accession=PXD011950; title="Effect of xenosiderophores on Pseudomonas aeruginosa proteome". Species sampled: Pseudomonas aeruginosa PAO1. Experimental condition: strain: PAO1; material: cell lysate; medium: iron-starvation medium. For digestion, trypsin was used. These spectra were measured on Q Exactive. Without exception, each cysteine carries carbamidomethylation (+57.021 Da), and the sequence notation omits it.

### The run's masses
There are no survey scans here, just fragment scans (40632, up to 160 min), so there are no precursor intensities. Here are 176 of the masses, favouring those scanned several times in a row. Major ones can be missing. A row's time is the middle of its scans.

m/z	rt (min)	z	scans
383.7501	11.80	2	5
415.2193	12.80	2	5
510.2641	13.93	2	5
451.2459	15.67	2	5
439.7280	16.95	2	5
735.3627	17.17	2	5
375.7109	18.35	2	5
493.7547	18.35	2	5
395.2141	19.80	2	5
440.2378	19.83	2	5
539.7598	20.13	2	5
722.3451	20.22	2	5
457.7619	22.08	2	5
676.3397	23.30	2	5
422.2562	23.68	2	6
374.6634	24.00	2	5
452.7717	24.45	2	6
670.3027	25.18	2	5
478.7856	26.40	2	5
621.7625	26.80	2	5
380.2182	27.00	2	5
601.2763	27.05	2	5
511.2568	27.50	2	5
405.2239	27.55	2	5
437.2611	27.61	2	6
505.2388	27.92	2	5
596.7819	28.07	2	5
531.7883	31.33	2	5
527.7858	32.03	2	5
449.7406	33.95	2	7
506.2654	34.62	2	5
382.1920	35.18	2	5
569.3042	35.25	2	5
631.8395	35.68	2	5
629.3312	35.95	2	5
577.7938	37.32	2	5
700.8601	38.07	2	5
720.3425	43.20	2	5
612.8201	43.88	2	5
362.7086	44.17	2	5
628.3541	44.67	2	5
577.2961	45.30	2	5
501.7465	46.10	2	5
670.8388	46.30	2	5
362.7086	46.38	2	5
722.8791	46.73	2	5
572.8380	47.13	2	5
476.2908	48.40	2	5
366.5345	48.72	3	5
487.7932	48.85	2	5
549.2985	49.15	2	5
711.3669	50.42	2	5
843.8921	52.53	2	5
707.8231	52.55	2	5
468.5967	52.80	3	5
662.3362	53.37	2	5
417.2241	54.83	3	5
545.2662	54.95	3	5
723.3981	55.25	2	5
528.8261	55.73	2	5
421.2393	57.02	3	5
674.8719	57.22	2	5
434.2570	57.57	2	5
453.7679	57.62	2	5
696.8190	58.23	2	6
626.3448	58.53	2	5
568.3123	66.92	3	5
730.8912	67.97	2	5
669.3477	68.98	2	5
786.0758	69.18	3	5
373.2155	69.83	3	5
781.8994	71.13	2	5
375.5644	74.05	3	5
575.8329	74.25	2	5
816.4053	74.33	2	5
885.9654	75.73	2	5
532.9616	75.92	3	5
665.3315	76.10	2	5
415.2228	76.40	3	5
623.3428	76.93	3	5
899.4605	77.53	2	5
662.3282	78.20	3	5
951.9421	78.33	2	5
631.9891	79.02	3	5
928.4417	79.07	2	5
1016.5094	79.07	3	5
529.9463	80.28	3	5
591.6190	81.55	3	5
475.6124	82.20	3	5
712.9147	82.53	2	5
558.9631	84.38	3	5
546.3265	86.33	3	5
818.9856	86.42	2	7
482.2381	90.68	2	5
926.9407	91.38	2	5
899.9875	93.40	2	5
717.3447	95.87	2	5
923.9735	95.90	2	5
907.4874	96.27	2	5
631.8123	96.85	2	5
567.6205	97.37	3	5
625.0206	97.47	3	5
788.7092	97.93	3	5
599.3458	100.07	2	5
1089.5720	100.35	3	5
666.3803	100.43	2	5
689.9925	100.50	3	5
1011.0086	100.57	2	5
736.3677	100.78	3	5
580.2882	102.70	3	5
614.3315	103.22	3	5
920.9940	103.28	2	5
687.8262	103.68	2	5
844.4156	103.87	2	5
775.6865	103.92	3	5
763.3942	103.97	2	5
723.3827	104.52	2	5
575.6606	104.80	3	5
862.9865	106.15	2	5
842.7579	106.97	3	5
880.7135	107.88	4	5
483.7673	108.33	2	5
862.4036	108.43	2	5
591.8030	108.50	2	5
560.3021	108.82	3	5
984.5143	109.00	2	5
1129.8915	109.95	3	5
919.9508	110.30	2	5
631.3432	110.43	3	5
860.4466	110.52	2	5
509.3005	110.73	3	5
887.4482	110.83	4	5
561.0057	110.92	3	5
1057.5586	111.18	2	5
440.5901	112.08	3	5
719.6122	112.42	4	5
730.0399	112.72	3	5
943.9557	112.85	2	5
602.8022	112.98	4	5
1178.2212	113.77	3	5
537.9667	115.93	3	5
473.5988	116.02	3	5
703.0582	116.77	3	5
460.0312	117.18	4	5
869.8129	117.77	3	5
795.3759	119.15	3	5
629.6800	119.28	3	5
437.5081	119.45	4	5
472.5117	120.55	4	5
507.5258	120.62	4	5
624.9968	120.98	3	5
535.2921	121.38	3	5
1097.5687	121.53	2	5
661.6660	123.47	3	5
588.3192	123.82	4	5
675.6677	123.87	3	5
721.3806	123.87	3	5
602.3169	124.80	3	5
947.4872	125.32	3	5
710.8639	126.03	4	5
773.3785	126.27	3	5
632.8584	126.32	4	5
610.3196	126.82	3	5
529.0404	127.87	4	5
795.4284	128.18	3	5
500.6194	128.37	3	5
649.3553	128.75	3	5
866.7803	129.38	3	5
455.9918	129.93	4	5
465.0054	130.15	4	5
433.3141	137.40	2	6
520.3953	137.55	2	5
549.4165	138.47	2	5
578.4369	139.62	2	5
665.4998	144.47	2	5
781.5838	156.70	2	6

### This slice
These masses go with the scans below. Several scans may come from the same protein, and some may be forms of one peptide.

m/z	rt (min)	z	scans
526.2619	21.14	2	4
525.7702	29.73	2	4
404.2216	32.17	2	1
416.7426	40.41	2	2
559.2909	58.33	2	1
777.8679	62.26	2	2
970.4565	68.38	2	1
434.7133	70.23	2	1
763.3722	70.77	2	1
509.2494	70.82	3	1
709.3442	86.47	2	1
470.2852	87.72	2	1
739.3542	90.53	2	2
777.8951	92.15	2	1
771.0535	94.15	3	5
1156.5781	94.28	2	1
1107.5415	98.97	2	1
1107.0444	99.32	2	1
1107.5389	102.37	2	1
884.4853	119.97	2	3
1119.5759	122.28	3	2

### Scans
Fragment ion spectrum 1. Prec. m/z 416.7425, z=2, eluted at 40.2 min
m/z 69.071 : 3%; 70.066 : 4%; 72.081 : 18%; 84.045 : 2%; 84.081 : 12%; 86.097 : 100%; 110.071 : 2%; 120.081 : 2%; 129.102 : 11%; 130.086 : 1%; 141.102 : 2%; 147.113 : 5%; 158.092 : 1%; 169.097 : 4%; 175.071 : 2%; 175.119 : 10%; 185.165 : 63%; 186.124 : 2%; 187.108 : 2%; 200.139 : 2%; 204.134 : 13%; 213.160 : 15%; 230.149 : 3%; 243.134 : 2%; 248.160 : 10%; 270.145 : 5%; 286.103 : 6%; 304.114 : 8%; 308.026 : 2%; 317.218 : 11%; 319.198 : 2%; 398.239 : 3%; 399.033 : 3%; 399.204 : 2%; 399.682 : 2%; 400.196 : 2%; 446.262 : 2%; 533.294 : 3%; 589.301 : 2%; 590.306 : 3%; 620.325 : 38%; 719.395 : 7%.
ID: IVSSELGK 99%
Labelled peaks:
72.081 Imm-V
84.045 Imm-E-H2O
84.081 Imm-K-NH3
86.097 Imm-L/I
129.102 y1-H2O
130.086 y1-NH3
147.113 y1
175.071 SS internal
185.165 a2
186.124 y2-H2O
187.108 y2-NH3
204.134 y2
213.160 b2
243.134 EL internal
286.103 SSE-H2O internal
304.114 SSE internal
317.218 y3
446.262 y4
533.294 y5
620.325 y6
719.395 y7

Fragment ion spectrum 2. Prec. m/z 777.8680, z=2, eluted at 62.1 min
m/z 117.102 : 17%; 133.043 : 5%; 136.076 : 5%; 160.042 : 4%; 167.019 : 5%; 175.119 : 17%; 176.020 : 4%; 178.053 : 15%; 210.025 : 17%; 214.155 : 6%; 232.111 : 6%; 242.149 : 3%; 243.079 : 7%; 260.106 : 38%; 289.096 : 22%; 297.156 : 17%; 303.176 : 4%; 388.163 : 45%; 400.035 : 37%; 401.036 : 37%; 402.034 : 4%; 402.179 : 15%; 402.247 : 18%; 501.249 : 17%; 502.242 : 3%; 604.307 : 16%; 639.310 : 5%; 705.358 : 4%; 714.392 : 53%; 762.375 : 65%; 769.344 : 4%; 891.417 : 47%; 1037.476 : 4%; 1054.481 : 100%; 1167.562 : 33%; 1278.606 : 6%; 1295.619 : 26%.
ID: VCQIYEGTSDVQR 99%
Labelled peaks:
133.043 Imm-C(cam)
136.076 Imm-Y
175.119 y1
214.155 QI-CO internal
232.111 a2
242.149 QI internal
260.106 b2
289.096 CQ internal
303.176 y2
388.163 b3
402.179 CQI internal
402.247 y3
501.249 b4
604.307 y5
639.310 y11-H2O++
705.358 y6
762.375 y7
769.344 p-NH3++
891.417 y8
1054.481 y9
1167.562 y10
1278.606 y11-NH3
1295.619 y11

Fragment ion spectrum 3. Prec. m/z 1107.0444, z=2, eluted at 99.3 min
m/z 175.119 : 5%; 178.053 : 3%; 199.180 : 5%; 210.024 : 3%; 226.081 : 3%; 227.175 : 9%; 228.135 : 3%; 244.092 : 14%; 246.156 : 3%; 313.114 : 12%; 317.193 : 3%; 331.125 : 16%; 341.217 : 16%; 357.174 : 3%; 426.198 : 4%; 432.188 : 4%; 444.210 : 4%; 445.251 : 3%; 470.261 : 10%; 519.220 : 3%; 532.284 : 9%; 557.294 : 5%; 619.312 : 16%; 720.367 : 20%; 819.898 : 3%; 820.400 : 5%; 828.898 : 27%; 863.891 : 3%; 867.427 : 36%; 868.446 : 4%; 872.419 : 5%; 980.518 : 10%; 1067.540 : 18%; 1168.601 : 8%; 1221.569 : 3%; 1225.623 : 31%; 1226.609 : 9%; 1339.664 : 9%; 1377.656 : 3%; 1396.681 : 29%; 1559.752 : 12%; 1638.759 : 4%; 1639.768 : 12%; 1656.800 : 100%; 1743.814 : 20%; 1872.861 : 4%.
ID: LINESPYGNGTSIFTSSGAAAR 99%
Labelled peaks:
175.119 y1
199.180 a2
226.081 NE-H2O internal
227.175 b2
228.135 IN internal
244.092 NE internal
246.156 y2
313.114 NES-H2O internal
317.193 y3
331.125 NES internal
341.217 b3
357.174 INE internal
432.188 PYGN internal
444.210 INES internal
445.251 y5
470.261 b4
532.284 y6
557.294 b5
619.312 y7
720.367 y8
819.898 y17-H2O++
820.400 y17-NH3++
828.898 y17++
863.891 y18-NH3++
867.427 y9
872.419 y18++
980.518 y10
1067.540 y11
1168.601 y12
1225.623 y13
1339.664 y14
1396.681 y15
1559.752 y16
1638.759 y17-H2O
1639.768 y17-NH3
1656.800 y17
1743.814 y18
1872.861 y19

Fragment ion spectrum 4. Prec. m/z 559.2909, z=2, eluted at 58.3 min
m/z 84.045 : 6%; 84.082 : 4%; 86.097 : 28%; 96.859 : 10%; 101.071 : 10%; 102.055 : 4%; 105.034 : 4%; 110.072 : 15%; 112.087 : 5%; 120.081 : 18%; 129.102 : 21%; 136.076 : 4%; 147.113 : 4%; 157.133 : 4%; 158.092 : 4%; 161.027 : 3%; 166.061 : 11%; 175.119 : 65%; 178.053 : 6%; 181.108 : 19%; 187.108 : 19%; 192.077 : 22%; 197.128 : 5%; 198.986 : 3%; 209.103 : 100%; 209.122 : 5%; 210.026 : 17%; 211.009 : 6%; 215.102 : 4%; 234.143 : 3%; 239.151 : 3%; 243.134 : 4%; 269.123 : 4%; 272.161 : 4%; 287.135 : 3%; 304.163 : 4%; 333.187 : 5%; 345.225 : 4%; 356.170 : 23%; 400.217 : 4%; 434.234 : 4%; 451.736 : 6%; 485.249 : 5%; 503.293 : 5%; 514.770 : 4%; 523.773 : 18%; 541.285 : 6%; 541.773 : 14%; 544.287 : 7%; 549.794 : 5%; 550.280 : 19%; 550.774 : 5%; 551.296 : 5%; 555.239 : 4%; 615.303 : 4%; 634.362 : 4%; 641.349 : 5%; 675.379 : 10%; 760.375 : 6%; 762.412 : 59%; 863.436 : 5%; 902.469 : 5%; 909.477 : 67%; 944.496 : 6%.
ID: AHFSQLTSAR 99%
Labelled peaks:
84.045 Imm-Q-NH3
86.097 Imm-L/I
101.071 Imm-Q
110.072 Imm-H
112.087 Imm-R-NH3
120.081 Imm-F
158.092 y1-NH3
175.119 y1
181.108 a2
209.103 b2
333.187 y3
356.170 b3
434.234 y4
514.770 y9-H2O++
523.773 y9++
550.280 p-H2O++
550.774 p-NH3++
675.379 y6
762.412 y7
909.477 y8

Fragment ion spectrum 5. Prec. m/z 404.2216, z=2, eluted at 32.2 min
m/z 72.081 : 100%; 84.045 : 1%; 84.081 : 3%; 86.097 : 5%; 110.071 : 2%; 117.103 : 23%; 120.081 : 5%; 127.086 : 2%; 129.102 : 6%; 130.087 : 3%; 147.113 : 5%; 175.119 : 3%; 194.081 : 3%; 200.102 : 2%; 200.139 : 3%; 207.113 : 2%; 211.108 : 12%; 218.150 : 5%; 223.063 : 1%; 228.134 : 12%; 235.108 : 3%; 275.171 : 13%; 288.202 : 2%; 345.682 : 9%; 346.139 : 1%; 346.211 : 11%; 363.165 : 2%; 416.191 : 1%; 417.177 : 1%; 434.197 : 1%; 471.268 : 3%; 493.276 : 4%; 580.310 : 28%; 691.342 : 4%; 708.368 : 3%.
ID: VQSFAGAK 99%
Labelled peaks:
72.081 Imm-V
84.045 Imm-Q-NH3
84.081 Imm-K-NH3
120.081 Imm-F
129.102 y1-H2O
130.087 y1-NH3
147.113 y1
200.102 AGA internal
200.139 a2
207.113 SF-CO internal
211.108 b2-NH3
218.150 y2
228.134 b2
235.108 SF internal
275.171 y3
345.682 y7-H2O++
346.211 y4
363.165 QSF internal
493.276 y5
580.310 y6
691.342 y7-NH3
708.368 y7

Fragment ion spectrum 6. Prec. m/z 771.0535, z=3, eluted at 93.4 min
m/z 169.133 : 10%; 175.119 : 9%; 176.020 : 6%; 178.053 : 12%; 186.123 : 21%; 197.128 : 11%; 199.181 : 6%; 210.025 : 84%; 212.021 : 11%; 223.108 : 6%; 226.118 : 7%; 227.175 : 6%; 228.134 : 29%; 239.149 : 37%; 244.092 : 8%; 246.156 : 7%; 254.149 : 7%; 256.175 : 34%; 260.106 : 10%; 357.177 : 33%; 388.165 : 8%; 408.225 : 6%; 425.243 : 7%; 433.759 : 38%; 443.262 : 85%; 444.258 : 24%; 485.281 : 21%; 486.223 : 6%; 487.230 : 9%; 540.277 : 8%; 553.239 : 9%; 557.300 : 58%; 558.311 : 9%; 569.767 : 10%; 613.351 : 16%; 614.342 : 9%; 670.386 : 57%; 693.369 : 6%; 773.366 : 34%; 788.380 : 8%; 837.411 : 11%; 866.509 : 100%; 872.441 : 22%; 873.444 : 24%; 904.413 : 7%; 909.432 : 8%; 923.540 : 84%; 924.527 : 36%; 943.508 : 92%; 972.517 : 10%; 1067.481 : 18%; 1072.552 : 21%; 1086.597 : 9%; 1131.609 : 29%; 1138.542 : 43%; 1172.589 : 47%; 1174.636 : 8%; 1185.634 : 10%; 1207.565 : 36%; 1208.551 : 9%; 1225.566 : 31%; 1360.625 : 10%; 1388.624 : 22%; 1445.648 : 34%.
ID: VRPGPWDDSGASYGPVINPQAK 90%
Labelled peaks:
169.133 PV-CO internal
197.128 PV internal
226.118 PQ internal
228.134 IN internal
239.149 b2-NH3
254.149 GPV internal
256.175 b2
425.243 y8-NH3++
433.759 y8++
443.262 y4
540.277 y5-NH3
553.239 PGPWD internal
557.300 y5
569.767 b11++
670.386 y6
866.509 y8
923.540 y9
1067.481 b10
1086.597 y10
1138.542 b11
1207.565 b12-H2O
1208.551 b12-NH3
1225.566 b12
1360.625 a13
1388.624 b13
1445.648 b14

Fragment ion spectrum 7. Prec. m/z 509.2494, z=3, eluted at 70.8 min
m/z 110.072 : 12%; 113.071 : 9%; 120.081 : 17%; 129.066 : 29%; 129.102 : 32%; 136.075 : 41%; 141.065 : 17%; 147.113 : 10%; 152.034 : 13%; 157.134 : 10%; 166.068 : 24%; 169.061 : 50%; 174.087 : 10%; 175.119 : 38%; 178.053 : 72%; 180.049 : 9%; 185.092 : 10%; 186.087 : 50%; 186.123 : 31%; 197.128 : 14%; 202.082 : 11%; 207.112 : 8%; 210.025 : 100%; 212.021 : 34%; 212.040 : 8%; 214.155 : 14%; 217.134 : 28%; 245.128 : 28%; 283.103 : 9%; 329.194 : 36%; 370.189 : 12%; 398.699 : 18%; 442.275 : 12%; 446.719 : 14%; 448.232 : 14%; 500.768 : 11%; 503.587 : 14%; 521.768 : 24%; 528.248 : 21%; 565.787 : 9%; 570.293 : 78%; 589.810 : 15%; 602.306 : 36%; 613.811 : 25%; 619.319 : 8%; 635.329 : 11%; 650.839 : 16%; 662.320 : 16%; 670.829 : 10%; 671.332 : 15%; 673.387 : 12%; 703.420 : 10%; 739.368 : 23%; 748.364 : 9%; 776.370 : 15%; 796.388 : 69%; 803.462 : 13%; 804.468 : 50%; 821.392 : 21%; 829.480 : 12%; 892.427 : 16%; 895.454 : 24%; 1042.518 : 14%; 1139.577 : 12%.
ID: GQNSPFVGHCLPGR 99%
Labelled peaks:
110.072 Imm-H
120.081 Imm-F
169.061 b2-NH3
174.087 NS-CO internal
175.119 y1
185.092 SP internal
186.087 b2
202.082 NS internal
217.134 PF-CO internal
245.128 PF internal
283.103 b3-NH3
329.194 y3
370.189 y6++
398.699 y7++
442.275 y4
448.232 y8++
521.768 y9++
570.293 y10++
602.306 y5
613.811 y11++
662.320 y12-NH3++
670.829 y12++
671.332 y12++ iso1
739.368 y6
796.388 y7
895.454 y8
1042.518 y9
1139.577 y10

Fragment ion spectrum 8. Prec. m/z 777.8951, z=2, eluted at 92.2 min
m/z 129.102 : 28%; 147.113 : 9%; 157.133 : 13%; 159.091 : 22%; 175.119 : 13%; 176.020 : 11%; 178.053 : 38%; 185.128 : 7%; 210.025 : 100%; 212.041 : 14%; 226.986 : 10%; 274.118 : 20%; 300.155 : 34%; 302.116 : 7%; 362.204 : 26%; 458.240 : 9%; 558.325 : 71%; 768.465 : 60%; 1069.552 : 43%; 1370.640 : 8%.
ID: not identified

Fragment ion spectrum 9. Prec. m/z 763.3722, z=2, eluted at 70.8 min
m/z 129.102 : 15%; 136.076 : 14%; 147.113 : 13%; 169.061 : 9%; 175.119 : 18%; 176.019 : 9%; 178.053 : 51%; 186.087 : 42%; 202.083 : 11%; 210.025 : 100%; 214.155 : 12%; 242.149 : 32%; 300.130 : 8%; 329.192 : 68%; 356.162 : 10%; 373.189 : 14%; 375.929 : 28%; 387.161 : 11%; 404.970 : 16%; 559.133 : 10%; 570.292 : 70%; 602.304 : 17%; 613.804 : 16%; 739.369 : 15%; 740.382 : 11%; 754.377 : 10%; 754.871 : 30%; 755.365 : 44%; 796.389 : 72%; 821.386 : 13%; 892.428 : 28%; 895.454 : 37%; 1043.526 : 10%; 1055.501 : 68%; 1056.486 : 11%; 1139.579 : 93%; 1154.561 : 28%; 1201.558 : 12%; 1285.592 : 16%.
The same neutral mass as scan 7, in a different charge state and at about the same time. Recurring here: scan 7's y3, y5, y6, y7, y8, y10, y10++ and y11++.
ID: GQNSPFVGHCLPGR 99%
Labelled peaks:
169.061 b2-NH3
175.119 y1
186.087 b2
202.083 NS internal
300.130 b3
329.192 y3
387.161 b4
570.292 y10++
602.304 y5
613.804 y11++
739.369 y6
754.377 p-H2O++
796.389 y7
895.454 y8
1139.579 y10
Another precursor seems to contribute: QLMVYAGESNMKR, 2+, precursor 763.88. Ions: b2 242.149, b3 373.189, y7 821.386, b8 892.428, y10 1154.561

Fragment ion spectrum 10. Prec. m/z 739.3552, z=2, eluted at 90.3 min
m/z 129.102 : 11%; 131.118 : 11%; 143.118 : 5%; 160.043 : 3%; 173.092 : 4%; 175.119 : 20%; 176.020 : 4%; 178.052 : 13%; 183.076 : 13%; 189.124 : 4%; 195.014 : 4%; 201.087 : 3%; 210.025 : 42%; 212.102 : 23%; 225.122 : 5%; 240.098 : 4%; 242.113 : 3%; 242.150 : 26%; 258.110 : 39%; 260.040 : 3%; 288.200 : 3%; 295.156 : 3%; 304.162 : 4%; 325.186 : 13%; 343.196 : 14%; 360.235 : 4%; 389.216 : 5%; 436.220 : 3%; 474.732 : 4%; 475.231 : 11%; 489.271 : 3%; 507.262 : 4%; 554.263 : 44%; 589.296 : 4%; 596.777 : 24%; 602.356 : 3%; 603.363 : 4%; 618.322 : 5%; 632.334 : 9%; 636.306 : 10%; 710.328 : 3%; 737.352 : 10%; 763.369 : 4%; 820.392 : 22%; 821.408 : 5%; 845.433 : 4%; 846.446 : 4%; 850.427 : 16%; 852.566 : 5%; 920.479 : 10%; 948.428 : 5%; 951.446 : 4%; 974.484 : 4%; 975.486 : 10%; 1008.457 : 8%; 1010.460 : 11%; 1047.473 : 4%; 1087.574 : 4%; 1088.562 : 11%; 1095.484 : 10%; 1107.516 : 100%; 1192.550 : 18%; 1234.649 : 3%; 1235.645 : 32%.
ID: EAGLPCLTEASMAK 99%
Labelled peaks:
129.102 y1-H2O
173.092 a2
183.076 b2-H2O
201.087 b2
240.098 b3-H2O
242.150 AGL internal
258.110 b3
436.220 y4
507.262 y5
554.263 y10++
636.306 y6
737.352 y7
850.427 y8
1010.460 y9
1107.516 y10
Another precursor seems to contribute: GDLPSGMGMASGELR, 2+, precursor 739.34. Ions: y1 175.119, y6 632.334, y9 951.446, y10 1008.457, y12 1192.550

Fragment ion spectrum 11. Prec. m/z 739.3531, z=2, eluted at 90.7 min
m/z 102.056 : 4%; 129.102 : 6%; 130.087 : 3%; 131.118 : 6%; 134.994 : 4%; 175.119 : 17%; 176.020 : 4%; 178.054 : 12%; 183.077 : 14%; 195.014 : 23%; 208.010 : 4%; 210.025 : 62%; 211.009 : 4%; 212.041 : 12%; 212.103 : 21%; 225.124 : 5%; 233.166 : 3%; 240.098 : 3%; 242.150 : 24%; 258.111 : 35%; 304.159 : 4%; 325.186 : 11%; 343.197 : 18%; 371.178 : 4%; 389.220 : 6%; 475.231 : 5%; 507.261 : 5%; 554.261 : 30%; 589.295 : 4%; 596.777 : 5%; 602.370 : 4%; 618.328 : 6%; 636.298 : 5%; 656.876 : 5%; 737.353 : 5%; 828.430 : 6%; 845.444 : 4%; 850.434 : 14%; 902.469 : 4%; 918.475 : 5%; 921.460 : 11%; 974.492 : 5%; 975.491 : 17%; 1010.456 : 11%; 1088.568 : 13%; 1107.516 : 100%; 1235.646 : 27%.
The same precursor as scan 10 and at about the same time. Recurring here: that scan's b3, y5, y6, y7, y8, y9, y10 and y10++.
ID: EAGLPCLTEASMAK 99%
Labelled peaks:
102.056 a1
129.102 y1-H2O
130.087 y1-NH3
183.077 b2-H2O
240.098 b3-H2O
242.150 AGL internal
258.111 b3
507.261 y5
554.261 y10++
636.298 y6
737.353 y7
850.434 y8
1010.456 y9
1107.516 y10

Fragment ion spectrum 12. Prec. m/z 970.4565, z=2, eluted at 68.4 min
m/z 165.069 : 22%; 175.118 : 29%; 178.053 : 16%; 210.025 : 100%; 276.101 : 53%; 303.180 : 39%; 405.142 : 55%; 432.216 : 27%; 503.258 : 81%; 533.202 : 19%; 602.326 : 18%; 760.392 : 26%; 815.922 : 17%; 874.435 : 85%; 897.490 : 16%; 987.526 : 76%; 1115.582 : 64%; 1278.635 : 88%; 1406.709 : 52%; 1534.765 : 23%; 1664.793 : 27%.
ID: no reliable match

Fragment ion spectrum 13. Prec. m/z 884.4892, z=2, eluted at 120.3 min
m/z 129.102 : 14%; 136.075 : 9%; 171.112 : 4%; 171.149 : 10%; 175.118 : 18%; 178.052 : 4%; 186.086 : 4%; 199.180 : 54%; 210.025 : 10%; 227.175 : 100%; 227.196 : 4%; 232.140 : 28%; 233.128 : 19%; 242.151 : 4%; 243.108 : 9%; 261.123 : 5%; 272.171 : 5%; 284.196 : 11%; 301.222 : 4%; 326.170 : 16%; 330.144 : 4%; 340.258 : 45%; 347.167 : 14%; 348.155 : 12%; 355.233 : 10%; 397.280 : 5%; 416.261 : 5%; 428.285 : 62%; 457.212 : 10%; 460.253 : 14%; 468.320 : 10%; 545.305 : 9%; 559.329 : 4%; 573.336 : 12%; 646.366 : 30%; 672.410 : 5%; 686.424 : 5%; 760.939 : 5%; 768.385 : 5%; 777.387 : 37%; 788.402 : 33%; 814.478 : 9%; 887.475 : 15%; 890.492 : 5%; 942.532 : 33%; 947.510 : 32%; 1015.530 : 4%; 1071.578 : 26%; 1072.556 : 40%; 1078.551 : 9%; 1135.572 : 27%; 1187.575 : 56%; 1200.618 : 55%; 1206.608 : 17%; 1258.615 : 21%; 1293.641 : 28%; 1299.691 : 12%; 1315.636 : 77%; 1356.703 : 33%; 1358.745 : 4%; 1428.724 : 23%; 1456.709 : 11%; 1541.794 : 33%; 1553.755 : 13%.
ID: LIGQGVEEGAQLLLDGR 90%
Labelled peaks:
175.118 y1
199.180 a2
227.175 b2
232.140 y2
243.108 GQG internal
284.196 b3
330.144 y3-NH3
340.258 LLL internal
347.167 y3
355.233 QLL internal
460.253 y4
468.320 QLLL internal
573.336 y5
686.424 y6
814.478 y7
942.532 y9
1071.578 y10
1200.618 y11
1299.691 y12
1356.703 y13
1541.794 y15

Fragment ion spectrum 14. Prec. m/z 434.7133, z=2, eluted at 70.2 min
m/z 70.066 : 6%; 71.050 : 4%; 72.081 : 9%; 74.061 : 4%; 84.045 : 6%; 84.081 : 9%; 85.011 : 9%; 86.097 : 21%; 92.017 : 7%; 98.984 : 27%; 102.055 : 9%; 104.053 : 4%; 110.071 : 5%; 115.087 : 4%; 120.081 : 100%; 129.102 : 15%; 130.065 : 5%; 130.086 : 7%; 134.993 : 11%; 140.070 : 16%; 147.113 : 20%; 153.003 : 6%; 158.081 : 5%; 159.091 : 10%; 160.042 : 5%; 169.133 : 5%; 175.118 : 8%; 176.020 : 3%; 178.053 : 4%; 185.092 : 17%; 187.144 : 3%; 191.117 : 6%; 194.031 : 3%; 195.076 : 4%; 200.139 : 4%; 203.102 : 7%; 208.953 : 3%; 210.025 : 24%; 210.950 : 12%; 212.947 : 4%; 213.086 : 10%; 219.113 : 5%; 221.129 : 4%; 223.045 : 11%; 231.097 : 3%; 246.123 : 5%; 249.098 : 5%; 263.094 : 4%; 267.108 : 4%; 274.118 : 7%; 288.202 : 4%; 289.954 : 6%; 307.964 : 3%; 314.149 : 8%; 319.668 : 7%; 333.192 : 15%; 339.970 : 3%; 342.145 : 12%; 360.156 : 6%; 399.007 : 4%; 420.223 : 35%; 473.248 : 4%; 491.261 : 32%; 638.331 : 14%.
ID: ETFASWK 99%
Labelled peaks:
74.061 Imm-T
84.045 Imm-E-H2O
84.081 Imm-K-NH3
102.055 a1
120.081 Imm-F
129.102 y1-H2O
130.086 y1-NH3
147.113 y1
159.091 Imm-W
191.117 FA-CO internal
203.102 a2
213.086 b2-H2O
219.113 FA internal
231.097 b2
246.123 SW-CO internal
274.118 SW internal
319.668 y5++
333.192 y2
360.156 b3-H2O
420.223 y3
473.248 y4-H2O
491.261 y4
638.331 y5

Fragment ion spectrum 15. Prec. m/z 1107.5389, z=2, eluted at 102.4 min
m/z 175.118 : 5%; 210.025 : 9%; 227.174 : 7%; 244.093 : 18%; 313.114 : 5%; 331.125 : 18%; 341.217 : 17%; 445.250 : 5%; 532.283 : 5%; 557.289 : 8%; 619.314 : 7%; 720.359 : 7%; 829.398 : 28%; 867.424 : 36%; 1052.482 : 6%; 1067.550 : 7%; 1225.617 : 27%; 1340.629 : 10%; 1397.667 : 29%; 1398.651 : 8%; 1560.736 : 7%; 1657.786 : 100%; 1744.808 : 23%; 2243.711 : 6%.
Relative to scan 3, the neutral mass is about 0.99 Da heavier. Recurring here: that scan's y1, y5, y6, y7, y8, y9, y11 and y13. Moved by the same mass, divided by the ion's charge: scan 3's y14 to 1340.629, y15 to 1397.667, y16 to 1560.736, y17 to 1657.786, y17++ to 829.398.
ID: LINESPYGN[+0.9840]GTSIFTSSGAAAR 99%
Labelled peaks:
175.118 y1
227.174 b2
244.093 NE internal
313.114 NES-H2O internal
331.125 NES internal
341.217 b3
445.250 y5
532.283 y6
557.289 b5
619.314 y7
720.359 y8
829.398 y17++
867.424 y9
1067.550 y11
1225.617 y13
1340.629 y14
1397.667 y15
1560.736 y16
1657.786 y17
1744.808 y18

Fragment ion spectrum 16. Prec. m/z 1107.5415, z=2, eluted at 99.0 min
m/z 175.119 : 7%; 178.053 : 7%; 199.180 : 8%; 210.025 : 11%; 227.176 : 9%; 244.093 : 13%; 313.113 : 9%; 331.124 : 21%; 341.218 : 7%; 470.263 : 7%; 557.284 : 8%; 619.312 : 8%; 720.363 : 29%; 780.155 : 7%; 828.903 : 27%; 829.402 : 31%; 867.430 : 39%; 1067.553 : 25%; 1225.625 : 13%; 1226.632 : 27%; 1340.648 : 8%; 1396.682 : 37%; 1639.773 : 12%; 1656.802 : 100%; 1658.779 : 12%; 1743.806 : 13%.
ID: LINESPYGNGTSIFTSSGAAAR with an M+1 precursor 98%
Labelled peaks:
175.119 y1
199.180 a2
227.176 b2
244.093 NE internal
313.113 NES-H2O internal
331.124 NES internal
341.218 b3
470.263 b4
619.312 y7
720.363 y8
828.903 y17++
829.402 y17++ iso1
867.430 y9
1067.553 y11
1225.625 y13
1226.632 y13 iso1
1396.682 y15
1639.773 y17-NH3
1656.802 y17

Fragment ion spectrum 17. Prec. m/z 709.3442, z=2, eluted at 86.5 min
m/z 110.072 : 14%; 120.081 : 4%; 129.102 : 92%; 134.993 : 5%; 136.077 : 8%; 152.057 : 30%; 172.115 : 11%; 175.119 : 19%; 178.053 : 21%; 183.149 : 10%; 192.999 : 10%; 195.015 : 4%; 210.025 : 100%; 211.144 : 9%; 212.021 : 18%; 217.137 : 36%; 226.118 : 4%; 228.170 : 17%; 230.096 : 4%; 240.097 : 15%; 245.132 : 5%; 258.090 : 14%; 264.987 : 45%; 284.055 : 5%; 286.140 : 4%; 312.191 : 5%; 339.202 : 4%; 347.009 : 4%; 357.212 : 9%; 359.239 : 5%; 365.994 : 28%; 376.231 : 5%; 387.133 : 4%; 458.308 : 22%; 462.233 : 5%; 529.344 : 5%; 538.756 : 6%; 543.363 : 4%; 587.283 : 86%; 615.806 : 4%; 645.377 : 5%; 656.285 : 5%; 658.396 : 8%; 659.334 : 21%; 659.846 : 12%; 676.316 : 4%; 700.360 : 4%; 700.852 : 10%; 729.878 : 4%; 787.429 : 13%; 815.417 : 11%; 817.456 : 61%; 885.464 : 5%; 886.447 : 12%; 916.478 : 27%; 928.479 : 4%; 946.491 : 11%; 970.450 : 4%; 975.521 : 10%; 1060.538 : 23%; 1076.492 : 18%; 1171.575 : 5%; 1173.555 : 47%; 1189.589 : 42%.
ID: MIPCEEEIQIR 99%
Labelled peaks:
175.119 y1
217.137 a2
245.132 b2
387.133 PCE internal
529.344 y4
538.756 y8++
587.283 y9++
658.396 y5
787.429 y6
916.478 y7
1076.492 y8
1173.555 y9
Another precursor seems to contribute: VKENEPFDVALR, 2+, precursor 708.88. Ions: b2 228.170, b3 357.212, y3 359.239, y4 458.308, y7 817.456, y9 1060.538, y10 1189.589

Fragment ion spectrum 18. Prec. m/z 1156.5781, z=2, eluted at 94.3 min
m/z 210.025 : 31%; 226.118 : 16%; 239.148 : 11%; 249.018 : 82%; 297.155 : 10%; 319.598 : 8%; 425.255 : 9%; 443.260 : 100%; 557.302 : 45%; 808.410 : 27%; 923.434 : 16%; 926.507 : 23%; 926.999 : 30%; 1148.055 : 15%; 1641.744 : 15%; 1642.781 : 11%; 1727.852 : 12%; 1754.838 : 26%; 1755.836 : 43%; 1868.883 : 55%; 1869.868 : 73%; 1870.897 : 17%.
ID: VRPGPWDDSGASYGPVINPQAK with an M+1 precursor 60%
Labelled peaks:
226.118 PQ internal
239.148 b2-NH3
297.155 PQA internal
443.260 y4
557.302 y5
808.410 b7
923.434 b8
1641.744 b16
1754.838 b17
1755.836 b17 iso1
1868.883 b18

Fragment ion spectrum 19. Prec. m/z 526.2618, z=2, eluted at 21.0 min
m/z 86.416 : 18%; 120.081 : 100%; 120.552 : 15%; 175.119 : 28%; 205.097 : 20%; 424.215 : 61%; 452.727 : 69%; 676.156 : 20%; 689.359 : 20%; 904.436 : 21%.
ID: FGSAEQKER 85%
Labelled peaks:
120.081 Imm-F
175.119 y1
205.097 b2
424.215 y7++
452.727 y8++
689.359 y5
904.436 y8

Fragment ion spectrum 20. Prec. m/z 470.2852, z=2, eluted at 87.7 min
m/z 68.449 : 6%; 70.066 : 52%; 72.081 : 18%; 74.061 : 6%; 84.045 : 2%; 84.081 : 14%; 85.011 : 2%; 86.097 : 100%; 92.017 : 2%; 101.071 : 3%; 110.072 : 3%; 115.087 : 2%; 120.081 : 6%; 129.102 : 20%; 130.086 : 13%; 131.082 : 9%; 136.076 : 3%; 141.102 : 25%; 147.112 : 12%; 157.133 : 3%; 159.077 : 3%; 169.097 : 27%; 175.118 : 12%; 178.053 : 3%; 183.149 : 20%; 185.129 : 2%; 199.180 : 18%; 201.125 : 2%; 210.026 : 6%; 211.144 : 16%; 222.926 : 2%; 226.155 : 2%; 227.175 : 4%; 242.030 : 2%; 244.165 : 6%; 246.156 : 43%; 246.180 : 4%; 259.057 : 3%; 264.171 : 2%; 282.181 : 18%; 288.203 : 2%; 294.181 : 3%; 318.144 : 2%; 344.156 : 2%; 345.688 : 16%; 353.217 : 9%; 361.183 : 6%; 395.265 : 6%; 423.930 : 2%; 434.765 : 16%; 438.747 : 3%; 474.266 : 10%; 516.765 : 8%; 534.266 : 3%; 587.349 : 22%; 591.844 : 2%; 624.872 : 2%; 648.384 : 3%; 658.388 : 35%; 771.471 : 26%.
ID: APLALLDAR 99%
Labelled peaks:
70.066 Imm-P
86.097 Imm-L/I
141.102 a2
157.133 LA-CO internal
169.097 b2
175.118 y1
183.149 PL-CO internal
185.129 LA internal
199.180 LL-CO internal
211.144 PL internal
227.175 LL internal
246.156 y2
264.171 b3-H2O
282.181 b3
294.181 y5++
344.156 y3-NH3
353.217 b4
361.183 y3
395.265 PLAL internal
434.765 y8++
474.266 y4
587.349 y5
658.388 y6
771.471 y7

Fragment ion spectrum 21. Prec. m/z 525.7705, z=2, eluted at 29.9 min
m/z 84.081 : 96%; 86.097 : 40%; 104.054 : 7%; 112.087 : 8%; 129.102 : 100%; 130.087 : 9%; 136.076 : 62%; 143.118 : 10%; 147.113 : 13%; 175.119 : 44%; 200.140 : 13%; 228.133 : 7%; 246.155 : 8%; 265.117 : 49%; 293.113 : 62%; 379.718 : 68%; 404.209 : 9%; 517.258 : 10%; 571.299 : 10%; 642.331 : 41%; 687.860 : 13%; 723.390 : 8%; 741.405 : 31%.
ID: no reliable match

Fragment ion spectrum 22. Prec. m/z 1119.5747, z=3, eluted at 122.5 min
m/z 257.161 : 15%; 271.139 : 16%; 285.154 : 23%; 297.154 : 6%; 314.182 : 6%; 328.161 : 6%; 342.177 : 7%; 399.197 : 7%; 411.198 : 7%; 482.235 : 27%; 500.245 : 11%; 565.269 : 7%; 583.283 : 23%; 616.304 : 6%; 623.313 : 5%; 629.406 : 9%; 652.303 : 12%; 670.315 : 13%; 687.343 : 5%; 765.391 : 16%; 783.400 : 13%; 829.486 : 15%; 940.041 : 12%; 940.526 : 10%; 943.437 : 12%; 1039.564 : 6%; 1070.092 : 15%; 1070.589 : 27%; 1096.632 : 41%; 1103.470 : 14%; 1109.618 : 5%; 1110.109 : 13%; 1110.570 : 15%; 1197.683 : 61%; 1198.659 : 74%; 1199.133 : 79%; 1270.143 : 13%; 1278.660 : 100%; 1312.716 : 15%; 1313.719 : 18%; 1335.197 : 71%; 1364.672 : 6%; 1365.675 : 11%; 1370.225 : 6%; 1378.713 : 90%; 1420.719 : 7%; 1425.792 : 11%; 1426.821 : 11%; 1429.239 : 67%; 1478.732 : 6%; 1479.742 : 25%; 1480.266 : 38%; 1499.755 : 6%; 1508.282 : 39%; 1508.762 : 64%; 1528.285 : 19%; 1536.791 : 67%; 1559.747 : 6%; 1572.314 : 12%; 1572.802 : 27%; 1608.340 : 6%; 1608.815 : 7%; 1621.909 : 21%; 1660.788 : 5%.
ID: AAAAGGTTSLCCPPYTRPVLDTPAVAELILDR 99%
Labelled peaks:
257.161 a4
271.139 AAAG internal
285.154 b4
314.182 a5
342.177 b5
399.197 b6
482.235 b7-H2O
500.245 b7
583.283 b8-H2O
629.406 y5
670.315 b9-H2O
783.400 b10-H2O
829.486 y7
940.041 y17++
943.437 b11-H2O
1070.092 y19++
1070.589 y19++ iso1
1096.632 y10
1103.470 b12-H2O
1109.618 y20-H2O++
1110.109 y20-NH3++
1197.683 y11
1198.659 y21++
1270.143 y22-NH3++
1278.660 y22++
1312.716 y12
1313.719 y12 iso1
1335.197 y23++
1364.672 b27++
1378.713 y24++
1420.719 y25-NH3++
1425.792 y13
1429.239 y25++
1479.742 y26++
1499.755 y27-NH3++
1508.282 y27++
1528.285 y28-NH3++
1536.791 y28++
1572.314 y29++
1572.802 y29++ iso1
1621.909 y15

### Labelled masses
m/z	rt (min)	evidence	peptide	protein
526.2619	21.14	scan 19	FGSAEQKER	3-sulfinopropanoyl-CoA desulfinase (Q9I0T2)
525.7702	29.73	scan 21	unknown	-
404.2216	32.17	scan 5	VQSFAGAK	mmsA
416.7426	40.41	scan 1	IVSSELGK	mmsA
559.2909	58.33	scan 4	AHFSQLTSAR	pyrC'
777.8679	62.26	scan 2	VCQIYEGTSDVQR	3-sulfinopropanoyl-CoA desulfinase (Q9I0T2)
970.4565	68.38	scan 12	unknown	-
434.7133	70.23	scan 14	ETFASWK	mmsA
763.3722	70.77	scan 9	GQNSPFVGHCLPGR	pyrC'
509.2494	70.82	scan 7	GQNSPFVGHCLPGR	pyrC'
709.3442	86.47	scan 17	MIPCEEEIQIR	3-sulfinopropanoyl-CoA desulfinase (Q9I0T2)
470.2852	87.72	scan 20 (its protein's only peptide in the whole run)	APLALLDAR	Methyltransferase (Q9I220) (rests on one peptide)
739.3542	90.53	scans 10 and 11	EAGLPCLTEASMAK	3-sulfinopropanoyl-CoA desulfinase (Q9I0T2)
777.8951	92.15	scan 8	unknown	-
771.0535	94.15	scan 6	VRPGPWDDSGASYGPVINPQAK	mmsA
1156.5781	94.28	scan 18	VRPGPWDDSGASYGPVINPQAK with an M+1 precursor (uncertain)	mmsA, if the peptide is right
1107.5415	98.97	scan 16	LINESPYGNGTSIFTSSGAAAR with an M+1 precursor	mmsA
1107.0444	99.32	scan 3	LINESPYGNGTSIFTSSGAAAR	mmsA
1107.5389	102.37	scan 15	LINESPYGN[+0.9840]GTSIFTSSGAAAR	mmsA
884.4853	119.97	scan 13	LIGQGVEEGAQLLLDGR	mmsA
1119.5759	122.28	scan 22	AAAAGGTTSLCCPPYTRPVLDTPAVAELILDR	pyrC'

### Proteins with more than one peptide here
- Scans 1, 3, 5, 6, 13, 14, 15 and 16: 6 peptides of Methylmalonate-semialdehyde dehydrogenase [acylating] (mmsA, P28810). These scans cover residues 53-59, 87-94, 245-252, 308-329, 335-351 and 402-423 of its 497 residues. Scan 18 may belong here too.
- Scans 2, 10, 11, 17 and 19: 4 peptides of 3-sulfinopropanoyl-CoA desulfinase (PA2552, Q9I0T2). These scans cover residues 1-11, 99-107, 305-318 and 356-368 of its 375 residues.
- Scans 4, 7, 9 and 22: 3 peptides of Dihydroorotase-like protein (pyrC', Q51551). These scans cover residues 81-112, 229-238 and 396-409 of its 423 residues.